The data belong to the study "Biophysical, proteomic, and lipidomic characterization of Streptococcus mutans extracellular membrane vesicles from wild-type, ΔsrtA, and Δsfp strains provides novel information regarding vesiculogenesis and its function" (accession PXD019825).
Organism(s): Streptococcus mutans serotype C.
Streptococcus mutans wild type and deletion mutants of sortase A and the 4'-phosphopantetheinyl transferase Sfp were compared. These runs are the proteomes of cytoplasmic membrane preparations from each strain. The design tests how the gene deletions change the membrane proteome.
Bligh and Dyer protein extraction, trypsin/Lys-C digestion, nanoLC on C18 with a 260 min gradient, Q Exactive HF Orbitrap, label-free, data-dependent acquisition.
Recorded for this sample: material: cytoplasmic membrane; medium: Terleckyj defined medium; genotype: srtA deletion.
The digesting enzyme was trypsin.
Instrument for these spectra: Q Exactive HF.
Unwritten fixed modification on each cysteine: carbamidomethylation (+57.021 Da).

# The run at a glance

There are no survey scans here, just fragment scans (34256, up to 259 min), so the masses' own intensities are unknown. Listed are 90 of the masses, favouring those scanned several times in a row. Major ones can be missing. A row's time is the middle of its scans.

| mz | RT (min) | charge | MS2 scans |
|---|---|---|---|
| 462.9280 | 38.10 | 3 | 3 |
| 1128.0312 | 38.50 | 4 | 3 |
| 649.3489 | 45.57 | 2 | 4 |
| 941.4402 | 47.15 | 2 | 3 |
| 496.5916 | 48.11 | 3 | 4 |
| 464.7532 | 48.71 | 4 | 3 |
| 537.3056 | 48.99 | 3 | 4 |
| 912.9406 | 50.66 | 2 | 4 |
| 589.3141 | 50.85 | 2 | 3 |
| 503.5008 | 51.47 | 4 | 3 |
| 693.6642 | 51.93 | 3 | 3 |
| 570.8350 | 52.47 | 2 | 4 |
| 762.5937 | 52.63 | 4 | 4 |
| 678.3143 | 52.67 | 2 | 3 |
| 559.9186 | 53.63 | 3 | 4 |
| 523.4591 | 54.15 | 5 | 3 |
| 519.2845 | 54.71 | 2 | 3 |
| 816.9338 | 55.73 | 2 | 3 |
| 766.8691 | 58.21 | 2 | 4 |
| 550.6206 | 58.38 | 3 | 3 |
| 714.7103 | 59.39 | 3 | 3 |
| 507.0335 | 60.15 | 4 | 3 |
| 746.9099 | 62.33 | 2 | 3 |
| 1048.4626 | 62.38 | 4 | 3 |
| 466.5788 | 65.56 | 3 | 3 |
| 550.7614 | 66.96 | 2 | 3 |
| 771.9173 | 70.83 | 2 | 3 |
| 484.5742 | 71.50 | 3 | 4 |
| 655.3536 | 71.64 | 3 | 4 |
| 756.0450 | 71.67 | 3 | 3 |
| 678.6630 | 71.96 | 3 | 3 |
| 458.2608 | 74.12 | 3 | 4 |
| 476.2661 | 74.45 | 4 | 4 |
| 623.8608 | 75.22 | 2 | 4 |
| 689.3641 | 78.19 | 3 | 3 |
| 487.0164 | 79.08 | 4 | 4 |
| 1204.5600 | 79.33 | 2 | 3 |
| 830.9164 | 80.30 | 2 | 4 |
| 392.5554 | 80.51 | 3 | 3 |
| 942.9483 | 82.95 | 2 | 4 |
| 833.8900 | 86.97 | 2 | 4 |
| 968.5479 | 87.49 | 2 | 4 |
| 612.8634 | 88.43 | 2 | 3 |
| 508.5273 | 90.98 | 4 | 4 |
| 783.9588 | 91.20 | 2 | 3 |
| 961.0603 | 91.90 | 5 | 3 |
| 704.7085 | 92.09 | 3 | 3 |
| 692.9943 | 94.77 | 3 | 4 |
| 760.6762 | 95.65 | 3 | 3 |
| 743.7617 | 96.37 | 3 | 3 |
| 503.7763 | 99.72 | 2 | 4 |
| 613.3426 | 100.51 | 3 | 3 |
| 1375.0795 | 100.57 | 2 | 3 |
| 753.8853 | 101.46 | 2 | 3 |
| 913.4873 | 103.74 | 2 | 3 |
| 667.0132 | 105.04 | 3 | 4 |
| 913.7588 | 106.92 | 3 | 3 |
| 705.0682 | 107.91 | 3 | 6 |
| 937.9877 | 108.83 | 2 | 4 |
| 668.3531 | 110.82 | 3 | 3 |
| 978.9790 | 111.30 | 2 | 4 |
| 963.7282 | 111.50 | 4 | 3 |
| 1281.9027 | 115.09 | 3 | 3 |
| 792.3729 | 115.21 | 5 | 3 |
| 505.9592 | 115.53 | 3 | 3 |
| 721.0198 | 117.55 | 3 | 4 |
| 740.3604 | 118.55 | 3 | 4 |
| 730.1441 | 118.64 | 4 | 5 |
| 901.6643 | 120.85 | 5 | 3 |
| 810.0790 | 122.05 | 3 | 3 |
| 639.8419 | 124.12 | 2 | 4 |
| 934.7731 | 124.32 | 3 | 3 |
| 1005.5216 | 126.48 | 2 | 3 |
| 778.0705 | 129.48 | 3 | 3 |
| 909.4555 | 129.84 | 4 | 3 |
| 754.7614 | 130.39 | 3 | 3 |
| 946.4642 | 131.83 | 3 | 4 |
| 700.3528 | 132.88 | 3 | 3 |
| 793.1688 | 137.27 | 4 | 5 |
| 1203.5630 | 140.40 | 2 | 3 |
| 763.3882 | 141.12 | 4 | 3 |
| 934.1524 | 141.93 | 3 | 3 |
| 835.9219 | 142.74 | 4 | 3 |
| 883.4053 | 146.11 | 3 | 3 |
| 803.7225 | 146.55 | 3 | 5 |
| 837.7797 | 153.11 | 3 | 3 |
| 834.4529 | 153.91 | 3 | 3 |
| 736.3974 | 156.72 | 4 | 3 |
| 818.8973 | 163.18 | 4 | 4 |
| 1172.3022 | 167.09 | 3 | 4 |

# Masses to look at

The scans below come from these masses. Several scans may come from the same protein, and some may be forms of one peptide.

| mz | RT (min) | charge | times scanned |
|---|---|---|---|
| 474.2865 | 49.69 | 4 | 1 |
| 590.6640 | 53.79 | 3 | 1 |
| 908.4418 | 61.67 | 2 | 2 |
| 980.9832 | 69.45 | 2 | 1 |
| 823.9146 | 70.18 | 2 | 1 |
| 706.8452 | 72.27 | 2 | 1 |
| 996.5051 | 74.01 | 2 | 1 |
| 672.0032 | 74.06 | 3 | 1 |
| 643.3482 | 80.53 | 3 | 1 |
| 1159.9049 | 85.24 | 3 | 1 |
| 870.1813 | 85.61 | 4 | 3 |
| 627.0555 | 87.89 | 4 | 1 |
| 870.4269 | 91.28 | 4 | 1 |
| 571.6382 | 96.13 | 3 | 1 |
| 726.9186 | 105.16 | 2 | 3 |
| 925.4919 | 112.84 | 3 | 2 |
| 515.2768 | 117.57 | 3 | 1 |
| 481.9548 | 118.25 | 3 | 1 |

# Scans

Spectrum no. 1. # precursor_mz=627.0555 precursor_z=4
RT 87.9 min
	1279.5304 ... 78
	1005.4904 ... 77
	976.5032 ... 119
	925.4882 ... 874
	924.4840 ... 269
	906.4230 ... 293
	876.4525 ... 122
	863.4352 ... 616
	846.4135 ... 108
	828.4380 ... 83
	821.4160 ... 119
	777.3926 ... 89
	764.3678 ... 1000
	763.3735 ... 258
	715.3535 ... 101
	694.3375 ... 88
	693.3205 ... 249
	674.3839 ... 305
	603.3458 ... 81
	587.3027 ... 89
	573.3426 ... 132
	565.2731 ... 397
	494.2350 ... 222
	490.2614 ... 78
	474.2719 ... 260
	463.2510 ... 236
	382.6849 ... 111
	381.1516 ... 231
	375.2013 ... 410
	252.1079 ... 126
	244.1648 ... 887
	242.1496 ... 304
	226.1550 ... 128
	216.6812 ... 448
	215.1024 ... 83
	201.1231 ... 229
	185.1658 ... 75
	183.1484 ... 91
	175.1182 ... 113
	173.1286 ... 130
Assigned peaks: 244.1648: y2 +PK | 375.2013: y3 +M | 474.2719: y4 +V | 573.3426: y5 +V | 674.3839: y6 +T | 252.1079: b2 +NH | 381.1516: b3 +E | 494.2350: b4 +L | 565.2731: b5 +A | 693.3205: b6 +Q | 764.3678: b7 +A | 382.6849: b7^2 | 863.4352: b8 +V | 976.5032: b9 +I | 226.1550: y2-18 | 846.4135: b8-17 | 173.1286: TV-28 internal | 201.1231: TV internal | 242.1496: IQ internal | 463.2510: YTVV internal
Candidate peptides: {"NHELAQAVIQMGSSSDYTVVMPK": "98%"}

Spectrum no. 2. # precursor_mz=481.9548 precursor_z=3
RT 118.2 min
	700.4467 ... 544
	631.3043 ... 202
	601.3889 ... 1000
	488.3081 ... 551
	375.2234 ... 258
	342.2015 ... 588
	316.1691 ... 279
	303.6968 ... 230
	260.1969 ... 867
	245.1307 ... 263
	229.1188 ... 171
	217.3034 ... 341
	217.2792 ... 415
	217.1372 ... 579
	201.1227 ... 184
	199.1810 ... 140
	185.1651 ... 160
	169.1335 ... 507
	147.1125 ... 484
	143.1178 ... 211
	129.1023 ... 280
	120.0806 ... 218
Assigned peaks: 147.1125: y1 +K | 260.1969: y2 +I | 375.2234: y3 +D | 488.3081: y4 +L | 601.3889: y5 +L | 700.4467: y6 +V | 245.1307: b2 +LM | 316.1691: b3 +A | 631.3043: b6 +VTD | 129.1023: y1-18 | 217.1372: a2 | 201.1227: VT internal | 229.1188: DL internal | 342.2015: LLD internal
Candidate peptides: {"LMAVTDLVLLDIK": "99%"}

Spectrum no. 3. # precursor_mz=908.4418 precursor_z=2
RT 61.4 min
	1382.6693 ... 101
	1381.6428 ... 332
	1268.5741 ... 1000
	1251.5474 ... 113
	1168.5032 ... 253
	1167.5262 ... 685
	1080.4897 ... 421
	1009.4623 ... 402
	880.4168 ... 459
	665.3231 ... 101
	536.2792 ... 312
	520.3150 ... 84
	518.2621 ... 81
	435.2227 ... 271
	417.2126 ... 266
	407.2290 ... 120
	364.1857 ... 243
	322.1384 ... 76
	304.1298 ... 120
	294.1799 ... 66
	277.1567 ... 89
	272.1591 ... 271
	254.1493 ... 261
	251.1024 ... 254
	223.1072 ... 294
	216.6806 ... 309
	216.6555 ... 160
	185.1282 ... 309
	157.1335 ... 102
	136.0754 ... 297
Assigned peaks: 294.1799: y2 +FK | 536.2792: y4 +NQ | 665.3231: y5 +E | 880.4168: y7 +SQ | 1009.4623: y8 +E | 1080.4897: y9 +A | 1167.5262: y10 +S | 1268.5741: y11 +T | 1381.6428: y12 +L | 185.1282: b2 +LA | 272.1591: b3 +S | 435.2227: b4 +Y | 277.1567: y2-17 | 1251.5474: y11-17 | 254.1493: b3-18 | 417.2126: b4-18 | 157.1335: a2 | 407.2290: a4 | 223.1072: SY-28 internal | 251.1024: SY internal | 304.1298: ASY-18 internal | 322.1384: ASY internal | 364.1857: SYL internal | 136.0754: immonium Y
Candidate peptides: {"LASYLTSAESQENQFK": "99%"}

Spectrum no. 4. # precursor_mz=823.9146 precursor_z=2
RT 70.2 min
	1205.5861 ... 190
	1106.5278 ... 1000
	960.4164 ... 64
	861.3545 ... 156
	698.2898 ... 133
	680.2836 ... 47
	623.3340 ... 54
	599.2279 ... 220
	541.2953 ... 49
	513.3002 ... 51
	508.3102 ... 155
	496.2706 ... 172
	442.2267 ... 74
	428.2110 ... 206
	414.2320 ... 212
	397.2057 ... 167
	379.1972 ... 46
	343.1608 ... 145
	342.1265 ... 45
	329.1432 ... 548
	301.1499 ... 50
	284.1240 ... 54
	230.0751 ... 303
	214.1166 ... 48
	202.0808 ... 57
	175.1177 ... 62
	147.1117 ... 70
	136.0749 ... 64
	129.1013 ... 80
Assigned peaks: no ion series assigned
Candidate peptides: unknown

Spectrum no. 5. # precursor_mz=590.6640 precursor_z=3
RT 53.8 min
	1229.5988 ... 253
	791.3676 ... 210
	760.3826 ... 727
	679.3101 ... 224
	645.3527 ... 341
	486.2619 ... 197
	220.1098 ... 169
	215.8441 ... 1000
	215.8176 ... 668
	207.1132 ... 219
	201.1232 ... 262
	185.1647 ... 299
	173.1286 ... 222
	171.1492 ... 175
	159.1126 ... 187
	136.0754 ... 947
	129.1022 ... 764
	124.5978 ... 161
Assigned peaks: 645.3527: y5 | 760.3826: y6 +D | 1229.5988: y10 | 201.1232: b2 +IS | 173.1286: a2
Candidate peptides: {"ISVIKNQNIDVIEER": "90%"}

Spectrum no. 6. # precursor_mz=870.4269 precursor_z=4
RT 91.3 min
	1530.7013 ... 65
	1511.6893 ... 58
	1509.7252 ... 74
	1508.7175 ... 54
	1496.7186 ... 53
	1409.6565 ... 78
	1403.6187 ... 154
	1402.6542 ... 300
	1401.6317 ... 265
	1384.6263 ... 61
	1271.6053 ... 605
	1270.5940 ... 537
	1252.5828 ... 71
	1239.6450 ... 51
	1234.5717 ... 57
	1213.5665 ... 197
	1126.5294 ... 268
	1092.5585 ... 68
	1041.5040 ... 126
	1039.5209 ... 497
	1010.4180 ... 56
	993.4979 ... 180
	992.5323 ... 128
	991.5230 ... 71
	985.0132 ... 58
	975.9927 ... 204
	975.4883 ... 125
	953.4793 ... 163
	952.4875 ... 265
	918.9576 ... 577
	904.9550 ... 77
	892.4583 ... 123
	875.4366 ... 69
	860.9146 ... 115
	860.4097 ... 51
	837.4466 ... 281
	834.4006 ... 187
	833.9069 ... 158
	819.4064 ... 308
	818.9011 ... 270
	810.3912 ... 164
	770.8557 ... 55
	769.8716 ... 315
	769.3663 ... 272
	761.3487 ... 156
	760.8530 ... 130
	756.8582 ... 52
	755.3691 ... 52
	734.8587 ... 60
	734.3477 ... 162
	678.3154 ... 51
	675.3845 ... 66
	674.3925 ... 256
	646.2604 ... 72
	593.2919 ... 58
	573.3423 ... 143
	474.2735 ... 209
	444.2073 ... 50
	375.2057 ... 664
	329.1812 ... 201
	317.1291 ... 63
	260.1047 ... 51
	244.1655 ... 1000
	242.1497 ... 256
Compared with scan 1, the neutral mass is about 973.49 Da heavier. Shared peaks include that scan's y2, y3, y4, y5 and y6.
Assigned peaks: 244.1655: y2 +PK | 375.2057: y3 +M | 474.2735: y4 +V | 573.3423: y5 +V | 674.3925: y6 +T | 837.4466: y7 +Y | 952.4875: y8 +D | 1039.5209: y9 +S | 1126.5294: y10 +S | 1213.5665: y11 +S | 1270.5940: y12 +G | 1401.6317: y13 +M | 329.1812: b3 +TVQ | 444.2073: b4 +N(deam) | 646.2604: b6 +SD | 734.3477: b13^2 | 769.8716: b14^2 +A | 833.9069: b15^2 +Q | 918.9576: b17^2 +AV | 975.4883: b18^2 +I | 1252.5828: y12-18 | 1384.6263: y13-17 | 1511.6893: y14-18 | 1509.7252: y28-17^2 | 761.3487: b14-17^2 | 860.4097: b16-18^2 | 860.9146: b16-17^2 | 242.1497: IQ internal | 260.1047: QM internal | 317.1291: QMG internal | 975.9927: b18^2 isotope | 1271.6053: y12 isotope
Candidate peptides: {"TVQN(deam)SDTVKNHELAQAVIQMGSSSDYTVVMPK": "95%"}

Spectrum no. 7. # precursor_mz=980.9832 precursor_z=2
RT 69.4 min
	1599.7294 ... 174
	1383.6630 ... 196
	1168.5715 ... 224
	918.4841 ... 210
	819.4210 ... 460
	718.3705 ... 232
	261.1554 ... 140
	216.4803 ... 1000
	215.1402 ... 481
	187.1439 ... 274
Assigned peaks: 261.1554: y2 +NK | 718.3705: y6 | 819.4210: y7 +T | 918.4841: y8 +V | 1168.5715: y10 +SY | 1383.6630: y12 +NT | 1599.7294: y14 +SE | 215.1402: b2 +TL | 187.1439: a2
Candidate peptides: {"TLFSENTSYVTSQELNK": "99%"}

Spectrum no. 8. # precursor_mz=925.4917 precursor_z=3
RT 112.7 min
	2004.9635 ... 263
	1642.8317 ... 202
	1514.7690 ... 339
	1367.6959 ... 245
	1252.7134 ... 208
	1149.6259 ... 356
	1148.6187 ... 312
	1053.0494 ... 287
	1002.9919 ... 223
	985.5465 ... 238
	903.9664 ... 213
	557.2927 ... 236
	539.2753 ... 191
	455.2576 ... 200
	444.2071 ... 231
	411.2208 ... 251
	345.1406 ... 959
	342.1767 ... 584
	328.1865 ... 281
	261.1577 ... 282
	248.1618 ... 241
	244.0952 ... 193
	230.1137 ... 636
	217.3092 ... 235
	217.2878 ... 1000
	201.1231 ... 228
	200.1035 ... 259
Assigned peaks: no ion series assigned
Candidate peptides: not identified

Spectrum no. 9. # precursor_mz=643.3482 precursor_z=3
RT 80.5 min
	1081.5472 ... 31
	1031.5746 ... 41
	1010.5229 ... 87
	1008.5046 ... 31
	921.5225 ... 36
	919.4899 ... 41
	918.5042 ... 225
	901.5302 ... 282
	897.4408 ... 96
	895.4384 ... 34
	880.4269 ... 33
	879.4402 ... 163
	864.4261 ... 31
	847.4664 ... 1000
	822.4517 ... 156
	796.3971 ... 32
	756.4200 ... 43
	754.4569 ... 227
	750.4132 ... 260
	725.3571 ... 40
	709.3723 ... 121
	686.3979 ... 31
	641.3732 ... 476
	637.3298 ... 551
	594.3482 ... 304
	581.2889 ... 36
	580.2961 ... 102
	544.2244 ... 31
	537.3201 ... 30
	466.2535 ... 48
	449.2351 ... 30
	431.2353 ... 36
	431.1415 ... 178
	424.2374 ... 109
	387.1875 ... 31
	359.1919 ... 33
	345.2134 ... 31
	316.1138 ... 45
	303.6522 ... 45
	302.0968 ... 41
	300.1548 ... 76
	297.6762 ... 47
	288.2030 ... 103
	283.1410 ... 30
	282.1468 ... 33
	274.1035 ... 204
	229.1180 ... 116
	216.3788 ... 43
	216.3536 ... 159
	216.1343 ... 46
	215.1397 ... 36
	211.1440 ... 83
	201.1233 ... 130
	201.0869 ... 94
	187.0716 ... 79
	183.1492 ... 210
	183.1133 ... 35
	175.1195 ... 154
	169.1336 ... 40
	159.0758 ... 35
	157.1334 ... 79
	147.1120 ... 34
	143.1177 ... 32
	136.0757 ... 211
Assigned peaks: 175.1195: y1 +R | 288.2030: y2 +L | 637.3298: y5 +GYE | 750.4132: y6 +L | 847.4664: y7 +P | 424.2374: y7^2 | 918.5042: y8 +A | 216.1343: b2 +SK | 725.3571: b6 | 796.3971: b7 +A | 897.4408: b8 +T | 1010.5229: b9 +L | 282.1468: y4-17^2 | 879.4402: b8-18 | 880.4269: b8-17 | 183.1492: PL-28 internal | 211.1440: PL internal | 215.1397: TL internal | 136.0757: immonium Y
Candidate peptides: {"SKAFYQATLAPLGYELR": "99%"}
Probably co-isolated: EGLMTTIHAYTGDQMVLDGPHRK [z=4] - 147.1120: y1 | 187.0716: b2 | 300.1548: b3 | 594.3482: y5 | 709.3723: y6 | 822.4517: y7 | 921.5225: y8

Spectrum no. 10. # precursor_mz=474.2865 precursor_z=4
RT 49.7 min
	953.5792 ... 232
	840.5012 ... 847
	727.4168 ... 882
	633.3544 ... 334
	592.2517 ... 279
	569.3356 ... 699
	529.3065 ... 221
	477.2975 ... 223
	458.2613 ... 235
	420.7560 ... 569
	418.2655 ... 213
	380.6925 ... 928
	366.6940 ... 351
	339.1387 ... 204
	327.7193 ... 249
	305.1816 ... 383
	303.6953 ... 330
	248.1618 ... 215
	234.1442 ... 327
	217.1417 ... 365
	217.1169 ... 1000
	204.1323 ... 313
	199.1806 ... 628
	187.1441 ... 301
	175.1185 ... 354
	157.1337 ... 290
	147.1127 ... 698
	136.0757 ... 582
Assigned peaks: 147.1127: y1 +K | 204.1323: y2 +G | 727.4168: y7 | 840.5012: y8 +I | 420.7560: y8^2 | 953.5792: y9 +I | 477.2975: y9^2 | 569.3356: b5 | 199.1806: a2
Candidate peptides: {"ILREGLSTAIIGRPNVGK": "90%"}

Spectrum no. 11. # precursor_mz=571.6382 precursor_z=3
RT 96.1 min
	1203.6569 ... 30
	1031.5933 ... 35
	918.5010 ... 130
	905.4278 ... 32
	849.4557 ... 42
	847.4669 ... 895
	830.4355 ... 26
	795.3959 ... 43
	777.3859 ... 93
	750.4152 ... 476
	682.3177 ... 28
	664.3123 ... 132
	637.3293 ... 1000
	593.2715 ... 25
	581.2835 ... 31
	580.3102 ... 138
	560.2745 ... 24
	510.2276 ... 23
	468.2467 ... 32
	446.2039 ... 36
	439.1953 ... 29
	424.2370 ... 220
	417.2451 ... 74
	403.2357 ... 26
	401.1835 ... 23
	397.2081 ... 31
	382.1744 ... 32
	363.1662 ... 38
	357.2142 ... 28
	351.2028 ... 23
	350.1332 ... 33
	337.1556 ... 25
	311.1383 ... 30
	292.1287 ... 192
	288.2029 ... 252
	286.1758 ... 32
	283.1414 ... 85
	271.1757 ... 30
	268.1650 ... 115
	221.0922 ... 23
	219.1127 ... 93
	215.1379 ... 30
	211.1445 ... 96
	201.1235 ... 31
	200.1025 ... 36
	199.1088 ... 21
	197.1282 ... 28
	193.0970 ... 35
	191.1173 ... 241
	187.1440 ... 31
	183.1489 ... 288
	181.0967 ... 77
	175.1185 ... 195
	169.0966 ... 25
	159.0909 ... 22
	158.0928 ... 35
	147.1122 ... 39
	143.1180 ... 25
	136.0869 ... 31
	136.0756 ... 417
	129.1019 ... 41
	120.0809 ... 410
Against scan 9, this peptide measures about 215.13 Da lighter. Recurring here: that scan's y1, y2, y5, y6, y7, y7^2 and y8. Shifted by that mass: scan 9's b6 to 510.2276 (b4 here), b8 to 682.3177 (b6 here), b9 to 795.3959 (b7 here).
Assigned peaks: 175.1185: y1 +R | 288.2029: y2 +L | 417.2451: y3 +E | 580.3102: y4 +Y | 637.3293: y5 +G | 750.4152: y6 +L | 847.4669: y7 +P | 424.2370: y7^2 | 918.5010: y8 +A | 1031.5933: y9 +L | 219.1127: b2 +AF | 382.1744: b3 +Y | 510.2276: b4 +Q | 682.3177: b6 +AT | 795.3959: b7 +L | 158.0928: y1-17 | 271.1757: y2-17 | 830.4355: y7-17 | 664.3123: b6-18 | 777.3859: b7-18 | 191.1173: a2 | 169.0966: AP internal | 183.1489: PL-28 internal | 187.1440: TL-28 internal | 193.0970: GY-28 internal | 197.1282: TL-18 internal | 200.1025: QA internal | 211.1445: PL internal | 215.1379: TL internal | 221.0922: GY internal | 268.1650: PLG internal | 283.1414: FY-28 internal | 286.1758: ATL internal | 292.1287: YQ internal | 311.1383: FY internal | 350.1332: GYE internal | 357.2142: ATLA internal | 363.1662: YQA internal | 439.1953: FYQ internal | 560.2745: PLGYE internal | 120.0809: immonium F | 136.0756: immonium Y
Candidate peptides: {"AFYQATLAPLGYELR": "99%"}

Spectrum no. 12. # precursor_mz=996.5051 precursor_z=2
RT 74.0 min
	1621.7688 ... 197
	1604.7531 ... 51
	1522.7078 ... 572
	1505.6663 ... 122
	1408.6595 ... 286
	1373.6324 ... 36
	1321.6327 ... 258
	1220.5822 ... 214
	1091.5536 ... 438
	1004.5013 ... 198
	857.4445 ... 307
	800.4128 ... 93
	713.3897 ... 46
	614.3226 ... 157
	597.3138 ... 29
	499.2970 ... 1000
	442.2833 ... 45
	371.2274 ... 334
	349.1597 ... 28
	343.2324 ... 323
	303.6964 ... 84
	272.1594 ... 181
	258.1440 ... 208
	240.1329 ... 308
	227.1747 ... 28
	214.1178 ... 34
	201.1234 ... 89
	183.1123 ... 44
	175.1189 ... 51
Assigned peaks: 175.1189: y1 +R | 442.2833: y4 +PGI | 499.2970: y5 +G | 614.3226: y6 +D | 713.3897: y7 +V | 800.4128: y8 +S | 857.4445: y9 +G | 1004.5013: y10 +F | 1091.5536: y11 +S | 1220.5822: y12 +E | 1321.6327: y13 +T | 1408.6595: y14 +S | 1522.7078: y15 +N | 1621.7688: y16 +V | 201.1234: b2 +VT | 258.1440: b3 +G | 371.2274: b4 +L | 1505.6663: y15-17 | 1604.7531: y16-17 | 183.1123: b2-18 | 240.1329: b3-18 | 343.2324: a4 | 214.1178: VN internal | 272.1594: TGL internal
Candidate peptides: {"VTGLVNSTESFGSVDGPGIR": "99%"}

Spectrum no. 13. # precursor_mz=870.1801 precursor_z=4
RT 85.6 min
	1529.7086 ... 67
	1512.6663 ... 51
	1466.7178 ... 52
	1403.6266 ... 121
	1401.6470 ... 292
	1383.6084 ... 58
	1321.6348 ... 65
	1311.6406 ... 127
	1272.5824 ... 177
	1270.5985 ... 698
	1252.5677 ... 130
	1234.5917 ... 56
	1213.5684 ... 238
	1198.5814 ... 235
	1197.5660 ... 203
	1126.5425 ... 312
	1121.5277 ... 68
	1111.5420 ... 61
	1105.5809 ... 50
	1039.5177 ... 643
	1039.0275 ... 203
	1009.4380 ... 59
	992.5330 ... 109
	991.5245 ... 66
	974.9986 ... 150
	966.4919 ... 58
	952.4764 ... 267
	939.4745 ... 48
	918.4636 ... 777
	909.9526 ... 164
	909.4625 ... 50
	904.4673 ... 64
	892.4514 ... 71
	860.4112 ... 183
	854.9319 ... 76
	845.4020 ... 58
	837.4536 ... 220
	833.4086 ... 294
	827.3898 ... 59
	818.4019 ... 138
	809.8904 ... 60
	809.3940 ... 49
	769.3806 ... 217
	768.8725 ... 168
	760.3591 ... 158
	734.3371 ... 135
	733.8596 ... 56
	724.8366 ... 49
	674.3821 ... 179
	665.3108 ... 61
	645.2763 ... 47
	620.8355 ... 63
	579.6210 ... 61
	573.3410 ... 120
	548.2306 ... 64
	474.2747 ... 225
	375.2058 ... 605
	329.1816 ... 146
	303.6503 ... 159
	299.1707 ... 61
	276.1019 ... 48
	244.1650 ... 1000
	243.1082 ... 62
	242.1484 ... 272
Relative to scan 6, the neutral mass is about 0.99 Da lighter. Recurring here: scan 6's y6, y7, y8, y9, y10, y11, y12 and y13. Moved by the same mass, divided by the ion's charge: scan 6's b6 to 645.2763, b13^2 to 733.8596, b14^2 to 769.3806, b15^2 to 833.4086, b17^2 to 918.4636.
Assigned peaks: 244.1650: y2 +PK | 375.2058: y3 +M | 474.2747: y4 +V | 573.3410: y5 +V | 674.3821: y6 +T | 837.4536: y7 +Y | 952.4764: y8 +D | 1039.5177: y9 +S | 1126.5425: y10 +S | 1213.5684: y11 +S | 1270.5985: y12 +G | 1401.6470: y13 +M | 1529.7086: y14 +Q | 329.1816: b3 +TVQ | 645.2763: b6 +NSD | 845.4020: b8 +TV | 1466.7178: b13 | 733.8596: b13^2 | 769.3806: b14^2 +A | 833.4086: b15^2 +Q | 579.6210: b16^3 +A | 918.4636: b17^2 +V | 974.9986: b18^2 +I | 1039.0275: b19^2 +Q | 1252.5677: y12-18 | 1383.6084: y13-18 | 1512.6663: y14-17 | 827.3898: b8-18 | 860.4112: b16-17^2 | 909.4625: b17-18^2 | 909.9526: b17-17^2 | 966.4919: b18-17^2 | 242.1484: IQ internal | 243.1082: QN internal | 276.1019: MGS internal | 299.1707: QAV internal
Candidate peptides: {"TVQNSDTVKNHELAQAVIQMGSSSDYTVVMPK": "99%"}

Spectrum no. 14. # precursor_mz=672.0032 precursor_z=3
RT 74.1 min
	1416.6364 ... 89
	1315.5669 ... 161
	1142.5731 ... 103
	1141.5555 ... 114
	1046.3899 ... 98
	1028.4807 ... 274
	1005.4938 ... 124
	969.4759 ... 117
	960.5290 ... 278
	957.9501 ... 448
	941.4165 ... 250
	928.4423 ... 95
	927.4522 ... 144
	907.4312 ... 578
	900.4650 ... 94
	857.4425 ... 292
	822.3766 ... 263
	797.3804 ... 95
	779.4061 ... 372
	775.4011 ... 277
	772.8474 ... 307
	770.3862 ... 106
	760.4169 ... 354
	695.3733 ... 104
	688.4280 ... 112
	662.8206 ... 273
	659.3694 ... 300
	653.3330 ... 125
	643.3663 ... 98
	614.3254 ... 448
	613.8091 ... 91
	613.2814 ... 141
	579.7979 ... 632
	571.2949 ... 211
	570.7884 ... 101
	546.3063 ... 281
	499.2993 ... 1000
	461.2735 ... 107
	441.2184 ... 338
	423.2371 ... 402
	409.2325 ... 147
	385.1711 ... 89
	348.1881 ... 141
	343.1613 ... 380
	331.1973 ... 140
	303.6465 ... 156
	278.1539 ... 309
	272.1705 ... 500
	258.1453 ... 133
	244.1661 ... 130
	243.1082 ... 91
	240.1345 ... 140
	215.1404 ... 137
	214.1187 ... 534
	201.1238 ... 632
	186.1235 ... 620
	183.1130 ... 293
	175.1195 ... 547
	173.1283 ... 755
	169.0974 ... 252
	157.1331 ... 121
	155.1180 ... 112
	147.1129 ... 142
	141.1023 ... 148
Assigned peaks: 175.1195: y1 +R | 499.2993: y5 | 614.3254: y6 +D | 857.4425: y9 +GSV | 772.8474: y15^2 | 822.3766: y16^2 +V | 907.4312: y18^2 +GL | 957.9501: y19^2 +T | 201.1238: b2 +VT | 258.1453: b3 +G | 695.3733: y7-18 | 613.2814: y12-17^2 | 183.1130: b2-18 | 240.1345: b3-18 | 173.1283: a2
Candidate peptides: {"VTGLVNSTESFGSVDGPGIR with a sodium ion in place of a proton (+21.982 Da); the site is not settled": "40%"}

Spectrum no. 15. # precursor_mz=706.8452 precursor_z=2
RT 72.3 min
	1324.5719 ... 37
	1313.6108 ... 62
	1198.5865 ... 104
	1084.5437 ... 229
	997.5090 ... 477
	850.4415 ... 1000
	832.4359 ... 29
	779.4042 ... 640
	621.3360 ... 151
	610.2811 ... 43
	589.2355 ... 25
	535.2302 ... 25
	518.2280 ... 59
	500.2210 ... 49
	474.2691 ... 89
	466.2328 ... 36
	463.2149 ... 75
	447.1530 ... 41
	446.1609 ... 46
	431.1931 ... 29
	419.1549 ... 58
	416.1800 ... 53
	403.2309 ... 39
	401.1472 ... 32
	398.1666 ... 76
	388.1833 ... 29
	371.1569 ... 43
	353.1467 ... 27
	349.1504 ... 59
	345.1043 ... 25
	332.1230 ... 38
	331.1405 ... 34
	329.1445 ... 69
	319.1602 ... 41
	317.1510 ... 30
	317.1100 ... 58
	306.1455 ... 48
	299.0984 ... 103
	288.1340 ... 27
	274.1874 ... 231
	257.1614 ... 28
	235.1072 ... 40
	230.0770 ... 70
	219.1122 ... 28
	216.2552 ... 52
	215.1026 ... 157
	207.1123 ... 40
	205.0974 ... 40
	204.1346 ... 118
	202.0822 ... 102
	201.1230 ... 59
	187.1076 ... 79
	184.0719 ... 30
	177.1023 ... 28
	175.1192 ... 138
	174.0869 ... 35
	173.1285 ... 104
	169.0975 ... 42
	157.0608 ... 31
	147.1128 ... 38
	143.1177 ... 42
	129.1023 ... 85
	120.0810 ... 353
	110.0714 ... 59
Assigned peaks: 175.1192: y1 +R | 274.1874: y2 +V | 403.2309: y3 +E | 474.2691: y4 +A | 621.3360: y5 +F | 779.4042: y7 +AS | 850.4415: y8 +A | 997.5090: y9 +F | 1084.5437: y10 +S | 1198.5865: y11 +N | 1313.6108: y12 +D | 215.1026: b2 +VD | 329.1445: b3 +N | 416.1800: b4 +S | 257.1614: y2-17 | 832.4359: y8-18 | 398.1666: b4-18 | 187.1076: a2 | 388.1833: a4 | 174.0869: NS-28 internal | 184.0719: NS-18 internal | 202.0822: NS internal | 207.1123: SF-28 internal | 219.1122: FA internal | 230.0770: DN internal | 235.1072: SF internal | 288.1340: SFA-18 internal | 299.0984: DNS-18 internal | 306.1455: SFA internal | 317.1100: DNS internal | 331.1405: NSF-18 internal | 349.1504: NSF internal | 120.0810: immonium F
Candidate peptides: {"VDNSFAASFAEVR": "99%"}

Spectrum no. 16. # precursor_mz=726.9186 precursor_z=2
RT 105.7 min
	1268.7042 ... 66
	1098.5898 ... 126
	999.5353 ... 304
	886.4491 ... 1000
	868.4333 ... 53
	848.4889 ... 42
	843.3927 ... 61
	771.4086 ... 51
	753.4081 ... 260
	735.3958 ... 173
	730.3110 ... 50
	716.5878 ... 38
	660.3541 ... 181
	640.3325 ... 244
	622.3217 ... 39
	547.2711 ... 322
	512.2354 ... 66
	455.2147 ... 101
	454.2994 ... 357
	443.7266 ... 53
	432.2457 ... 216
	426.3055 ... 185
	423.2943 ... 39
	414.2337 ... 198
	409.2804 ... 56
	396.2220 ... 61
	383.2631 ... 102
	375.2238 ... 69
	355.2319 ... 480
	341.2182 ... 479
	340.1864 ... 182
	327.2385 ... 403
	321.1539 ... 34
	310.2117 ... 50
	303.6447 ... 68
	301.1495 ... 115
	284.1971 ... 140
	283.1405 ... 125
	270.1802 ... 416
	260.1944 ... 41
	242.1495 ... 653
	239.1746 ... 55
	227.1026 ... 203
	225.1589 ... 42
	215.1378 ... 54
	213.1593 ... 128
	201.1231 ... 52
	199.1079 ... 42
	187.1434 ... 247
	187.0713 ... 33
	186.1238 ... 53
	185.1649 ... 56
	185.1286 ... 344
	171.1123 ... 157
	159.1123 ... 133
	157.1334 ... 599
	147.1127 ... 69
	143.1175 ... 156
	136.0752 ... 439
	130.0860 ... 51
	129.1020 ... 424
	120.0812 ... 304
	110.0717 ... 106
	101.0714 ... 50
Assigned peaks: 147.1127: y1 +K | 999.5353: y10 | 242.1495: b2 +QL | 341.2182: b3 +V | 454.2994: b4 +I | 129.1020: y1-18 | 130.0860: y1-17 | 101.0714: a1 | 426.3055: a4 | 110.0717: immonium H | 120.0812: immonium F
Candidate peptides: {"QLVIVHGGGFAINK": "90%"}

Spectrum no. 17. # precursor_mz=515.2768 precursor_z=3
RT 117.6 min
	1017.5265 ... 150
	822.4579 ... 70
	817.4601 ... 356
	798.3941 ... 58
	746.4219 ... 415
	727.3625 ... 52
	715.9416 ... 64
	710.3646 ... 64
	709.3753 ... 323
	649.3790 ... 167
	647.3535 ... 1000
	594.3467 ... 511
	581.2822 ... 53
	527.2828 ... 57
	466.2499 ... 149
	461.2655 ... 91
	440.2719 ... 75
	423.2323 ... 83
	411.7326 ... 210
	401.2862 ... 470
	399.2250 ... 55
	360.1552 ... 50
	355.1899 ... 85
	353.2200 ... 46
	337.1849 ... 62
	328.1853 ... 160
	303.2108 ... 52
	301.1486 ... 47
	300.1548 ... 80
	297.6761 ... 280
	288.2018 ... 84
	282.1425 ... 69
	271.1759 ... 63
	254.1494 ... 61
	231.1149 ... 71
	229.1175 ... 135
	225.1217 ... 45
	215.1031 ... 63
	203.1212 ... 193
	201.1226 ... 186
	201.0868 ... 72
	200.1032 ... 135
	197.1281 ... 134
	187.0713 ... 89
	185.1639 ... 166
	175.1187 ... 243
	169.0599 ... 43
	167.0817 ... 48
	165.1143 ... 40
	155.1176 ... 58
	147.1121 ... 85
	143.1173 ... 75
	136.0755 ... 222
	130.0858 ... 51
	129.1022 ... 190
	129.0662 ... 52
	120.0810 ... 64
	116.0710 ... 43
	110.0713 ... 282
Assigned peaks: 175.1187: y1 +R | 288.2018: y2 +I | 401.2862: y3 +L | 647.3535: y5 +MD | 746.4219: y6 +V | 817.4601: y7 +A | 1017.5265: y9 +AE | 215.1031: b2 +VD | 328.1853: b3 +L | 399.2250: b4 +A | 527.2828: b5 +Q | 727.3625: b7 +AE | 798.3941: b8 +A | 271.1759: y2-17 | 360.1552: MDL internal
Candidate peptides: {"VDLAQAEAVMDLIR": "99%"}
Probably co-isolated: EGLMTTIHAYTGDQMVLDGPHRK [z=5] - 147.1121: y1 | 187.0713: b2 | 300.1548: b3 | 303.2108: y2 | 440.2719: y3 | 594.3467: y5 | 709.3753: y6 | 822.4579: y7

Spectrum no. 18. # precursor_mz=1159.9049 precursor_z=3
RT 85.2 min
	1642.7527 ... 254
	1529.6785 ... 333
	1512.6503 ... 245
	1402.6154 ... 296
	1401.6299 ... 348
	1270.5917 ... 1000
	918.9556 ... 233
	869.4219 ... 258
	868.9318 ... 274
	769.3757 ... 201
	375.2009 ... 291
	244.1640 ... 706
Same neutral mass as scan 13, in a different charge state and at about the same time. The peaks in common include scan 13's b14^2, y2, y3, y12, y13 and y14.
Assigned peaks: 244.1640: y2 +PK | 375.2009: y3 +M | 1270.5917: y12 | 1401.6299: y13 +M | 1529.6785: y14 +Q | 1642.7527: y15 +I | 769.3757: b14^2 | 868.9318: b16^2 +QA | 1512.6503: y14-17
Candidate peptides: {"TVQNSDTVKNHELAQAVIQMGSSSDYTVVMPK": "90%"}

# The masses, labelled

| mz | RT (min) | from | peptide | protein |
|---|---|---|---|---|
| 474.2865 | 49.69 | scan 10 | ILREGLSTAIIGRPNVGK | mnmE |
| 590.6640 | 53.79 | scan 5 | ISVIKNQNIDVIEER | mnmE |
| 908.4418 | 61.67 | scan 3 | LASYLTSAESQENQFK | malX |
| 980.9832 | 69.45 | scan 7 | TLFSENTSYVTSQELNK | Cell wall-active antibiotics response LiaF-like C-terminal domain-containing protein (A0AAX1K3A8) |
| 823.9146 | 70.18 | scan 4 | unknown | - |
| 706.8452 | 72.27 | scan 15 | VDNSFAASFAEVR | VOC domain-containing protein (Q8DSS8) |
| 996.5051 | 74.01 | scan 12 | VTGLVNSTESFGSVDGPGIR | act |
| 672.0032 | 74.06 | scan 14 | VTGLVNSTESFGSVDGPGIR plus a sodium ion in place of a proton (+21.982 Da), site not determined (only a guess) | act, if the peptide is right |
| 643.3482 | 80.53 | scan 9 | SKAFYQATLAPLGYELR | VOC domain-containing protein (Q8DSS8) |
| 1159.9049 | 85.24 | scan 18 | TVQNSDTVKNHELAQAVIQMGSSSDYTVVMPK | malX |
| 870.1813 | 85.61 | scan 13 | TVQNSDTVKNHELAQAVIQMGSSSDYTVVMPK | malX |
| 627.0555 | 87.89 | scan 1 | NHELAQAVIQMGSSSDYTVVMPK | malX |
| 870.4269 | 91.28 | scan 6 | TVQN(deam)SDTVKNHELAQAVIQMGSSSDYTVVMPK | malX |
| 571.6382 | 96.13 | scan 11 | AFYQATLAPLGYELR | VOC domain-containing protein (Q8DSS8) |
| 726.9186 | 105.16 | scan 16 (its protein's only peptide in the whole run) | QLVIVHGGGFAINK | argB (rests on one peptide) |
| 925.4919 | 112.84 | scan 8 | unknown | - |
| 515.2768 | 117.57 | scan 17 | VDLAQAEAVMDLIR | mnmE |
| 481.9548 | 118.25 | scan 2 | LMAVTDLVLLDIK | act |

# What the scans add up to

- Scans 1, 3, 6, 13 and 18: 3 peptides of Maltose/maltodextrin ABC transporter, sugar-binding protein MalX (malX, Q8DT28). These scans cover residues 314-329 and 341-372 of its 415 residues.
- Scans 2 and 12: 2 peptides of Pyruvate formate-lyase-activating enzyme (act, O68575). These scans cover residues 10-29 and 132-144 of its 263 residues. Scan 14 may belong here too.
- Scans 5, 10 and 17: 3 peptides of tRNA modification GTPase MnmE (mnmE, Q8DTT8). These scans cover residues 125-138, 217-234 and 355-369 of its 455 residues.
- Scans 9, 11 and 15: 3 peptides of VOC domain-containing protein (SMU_1681c, Q8DSS8). These scans cover residues 15-44 of its 124 residues.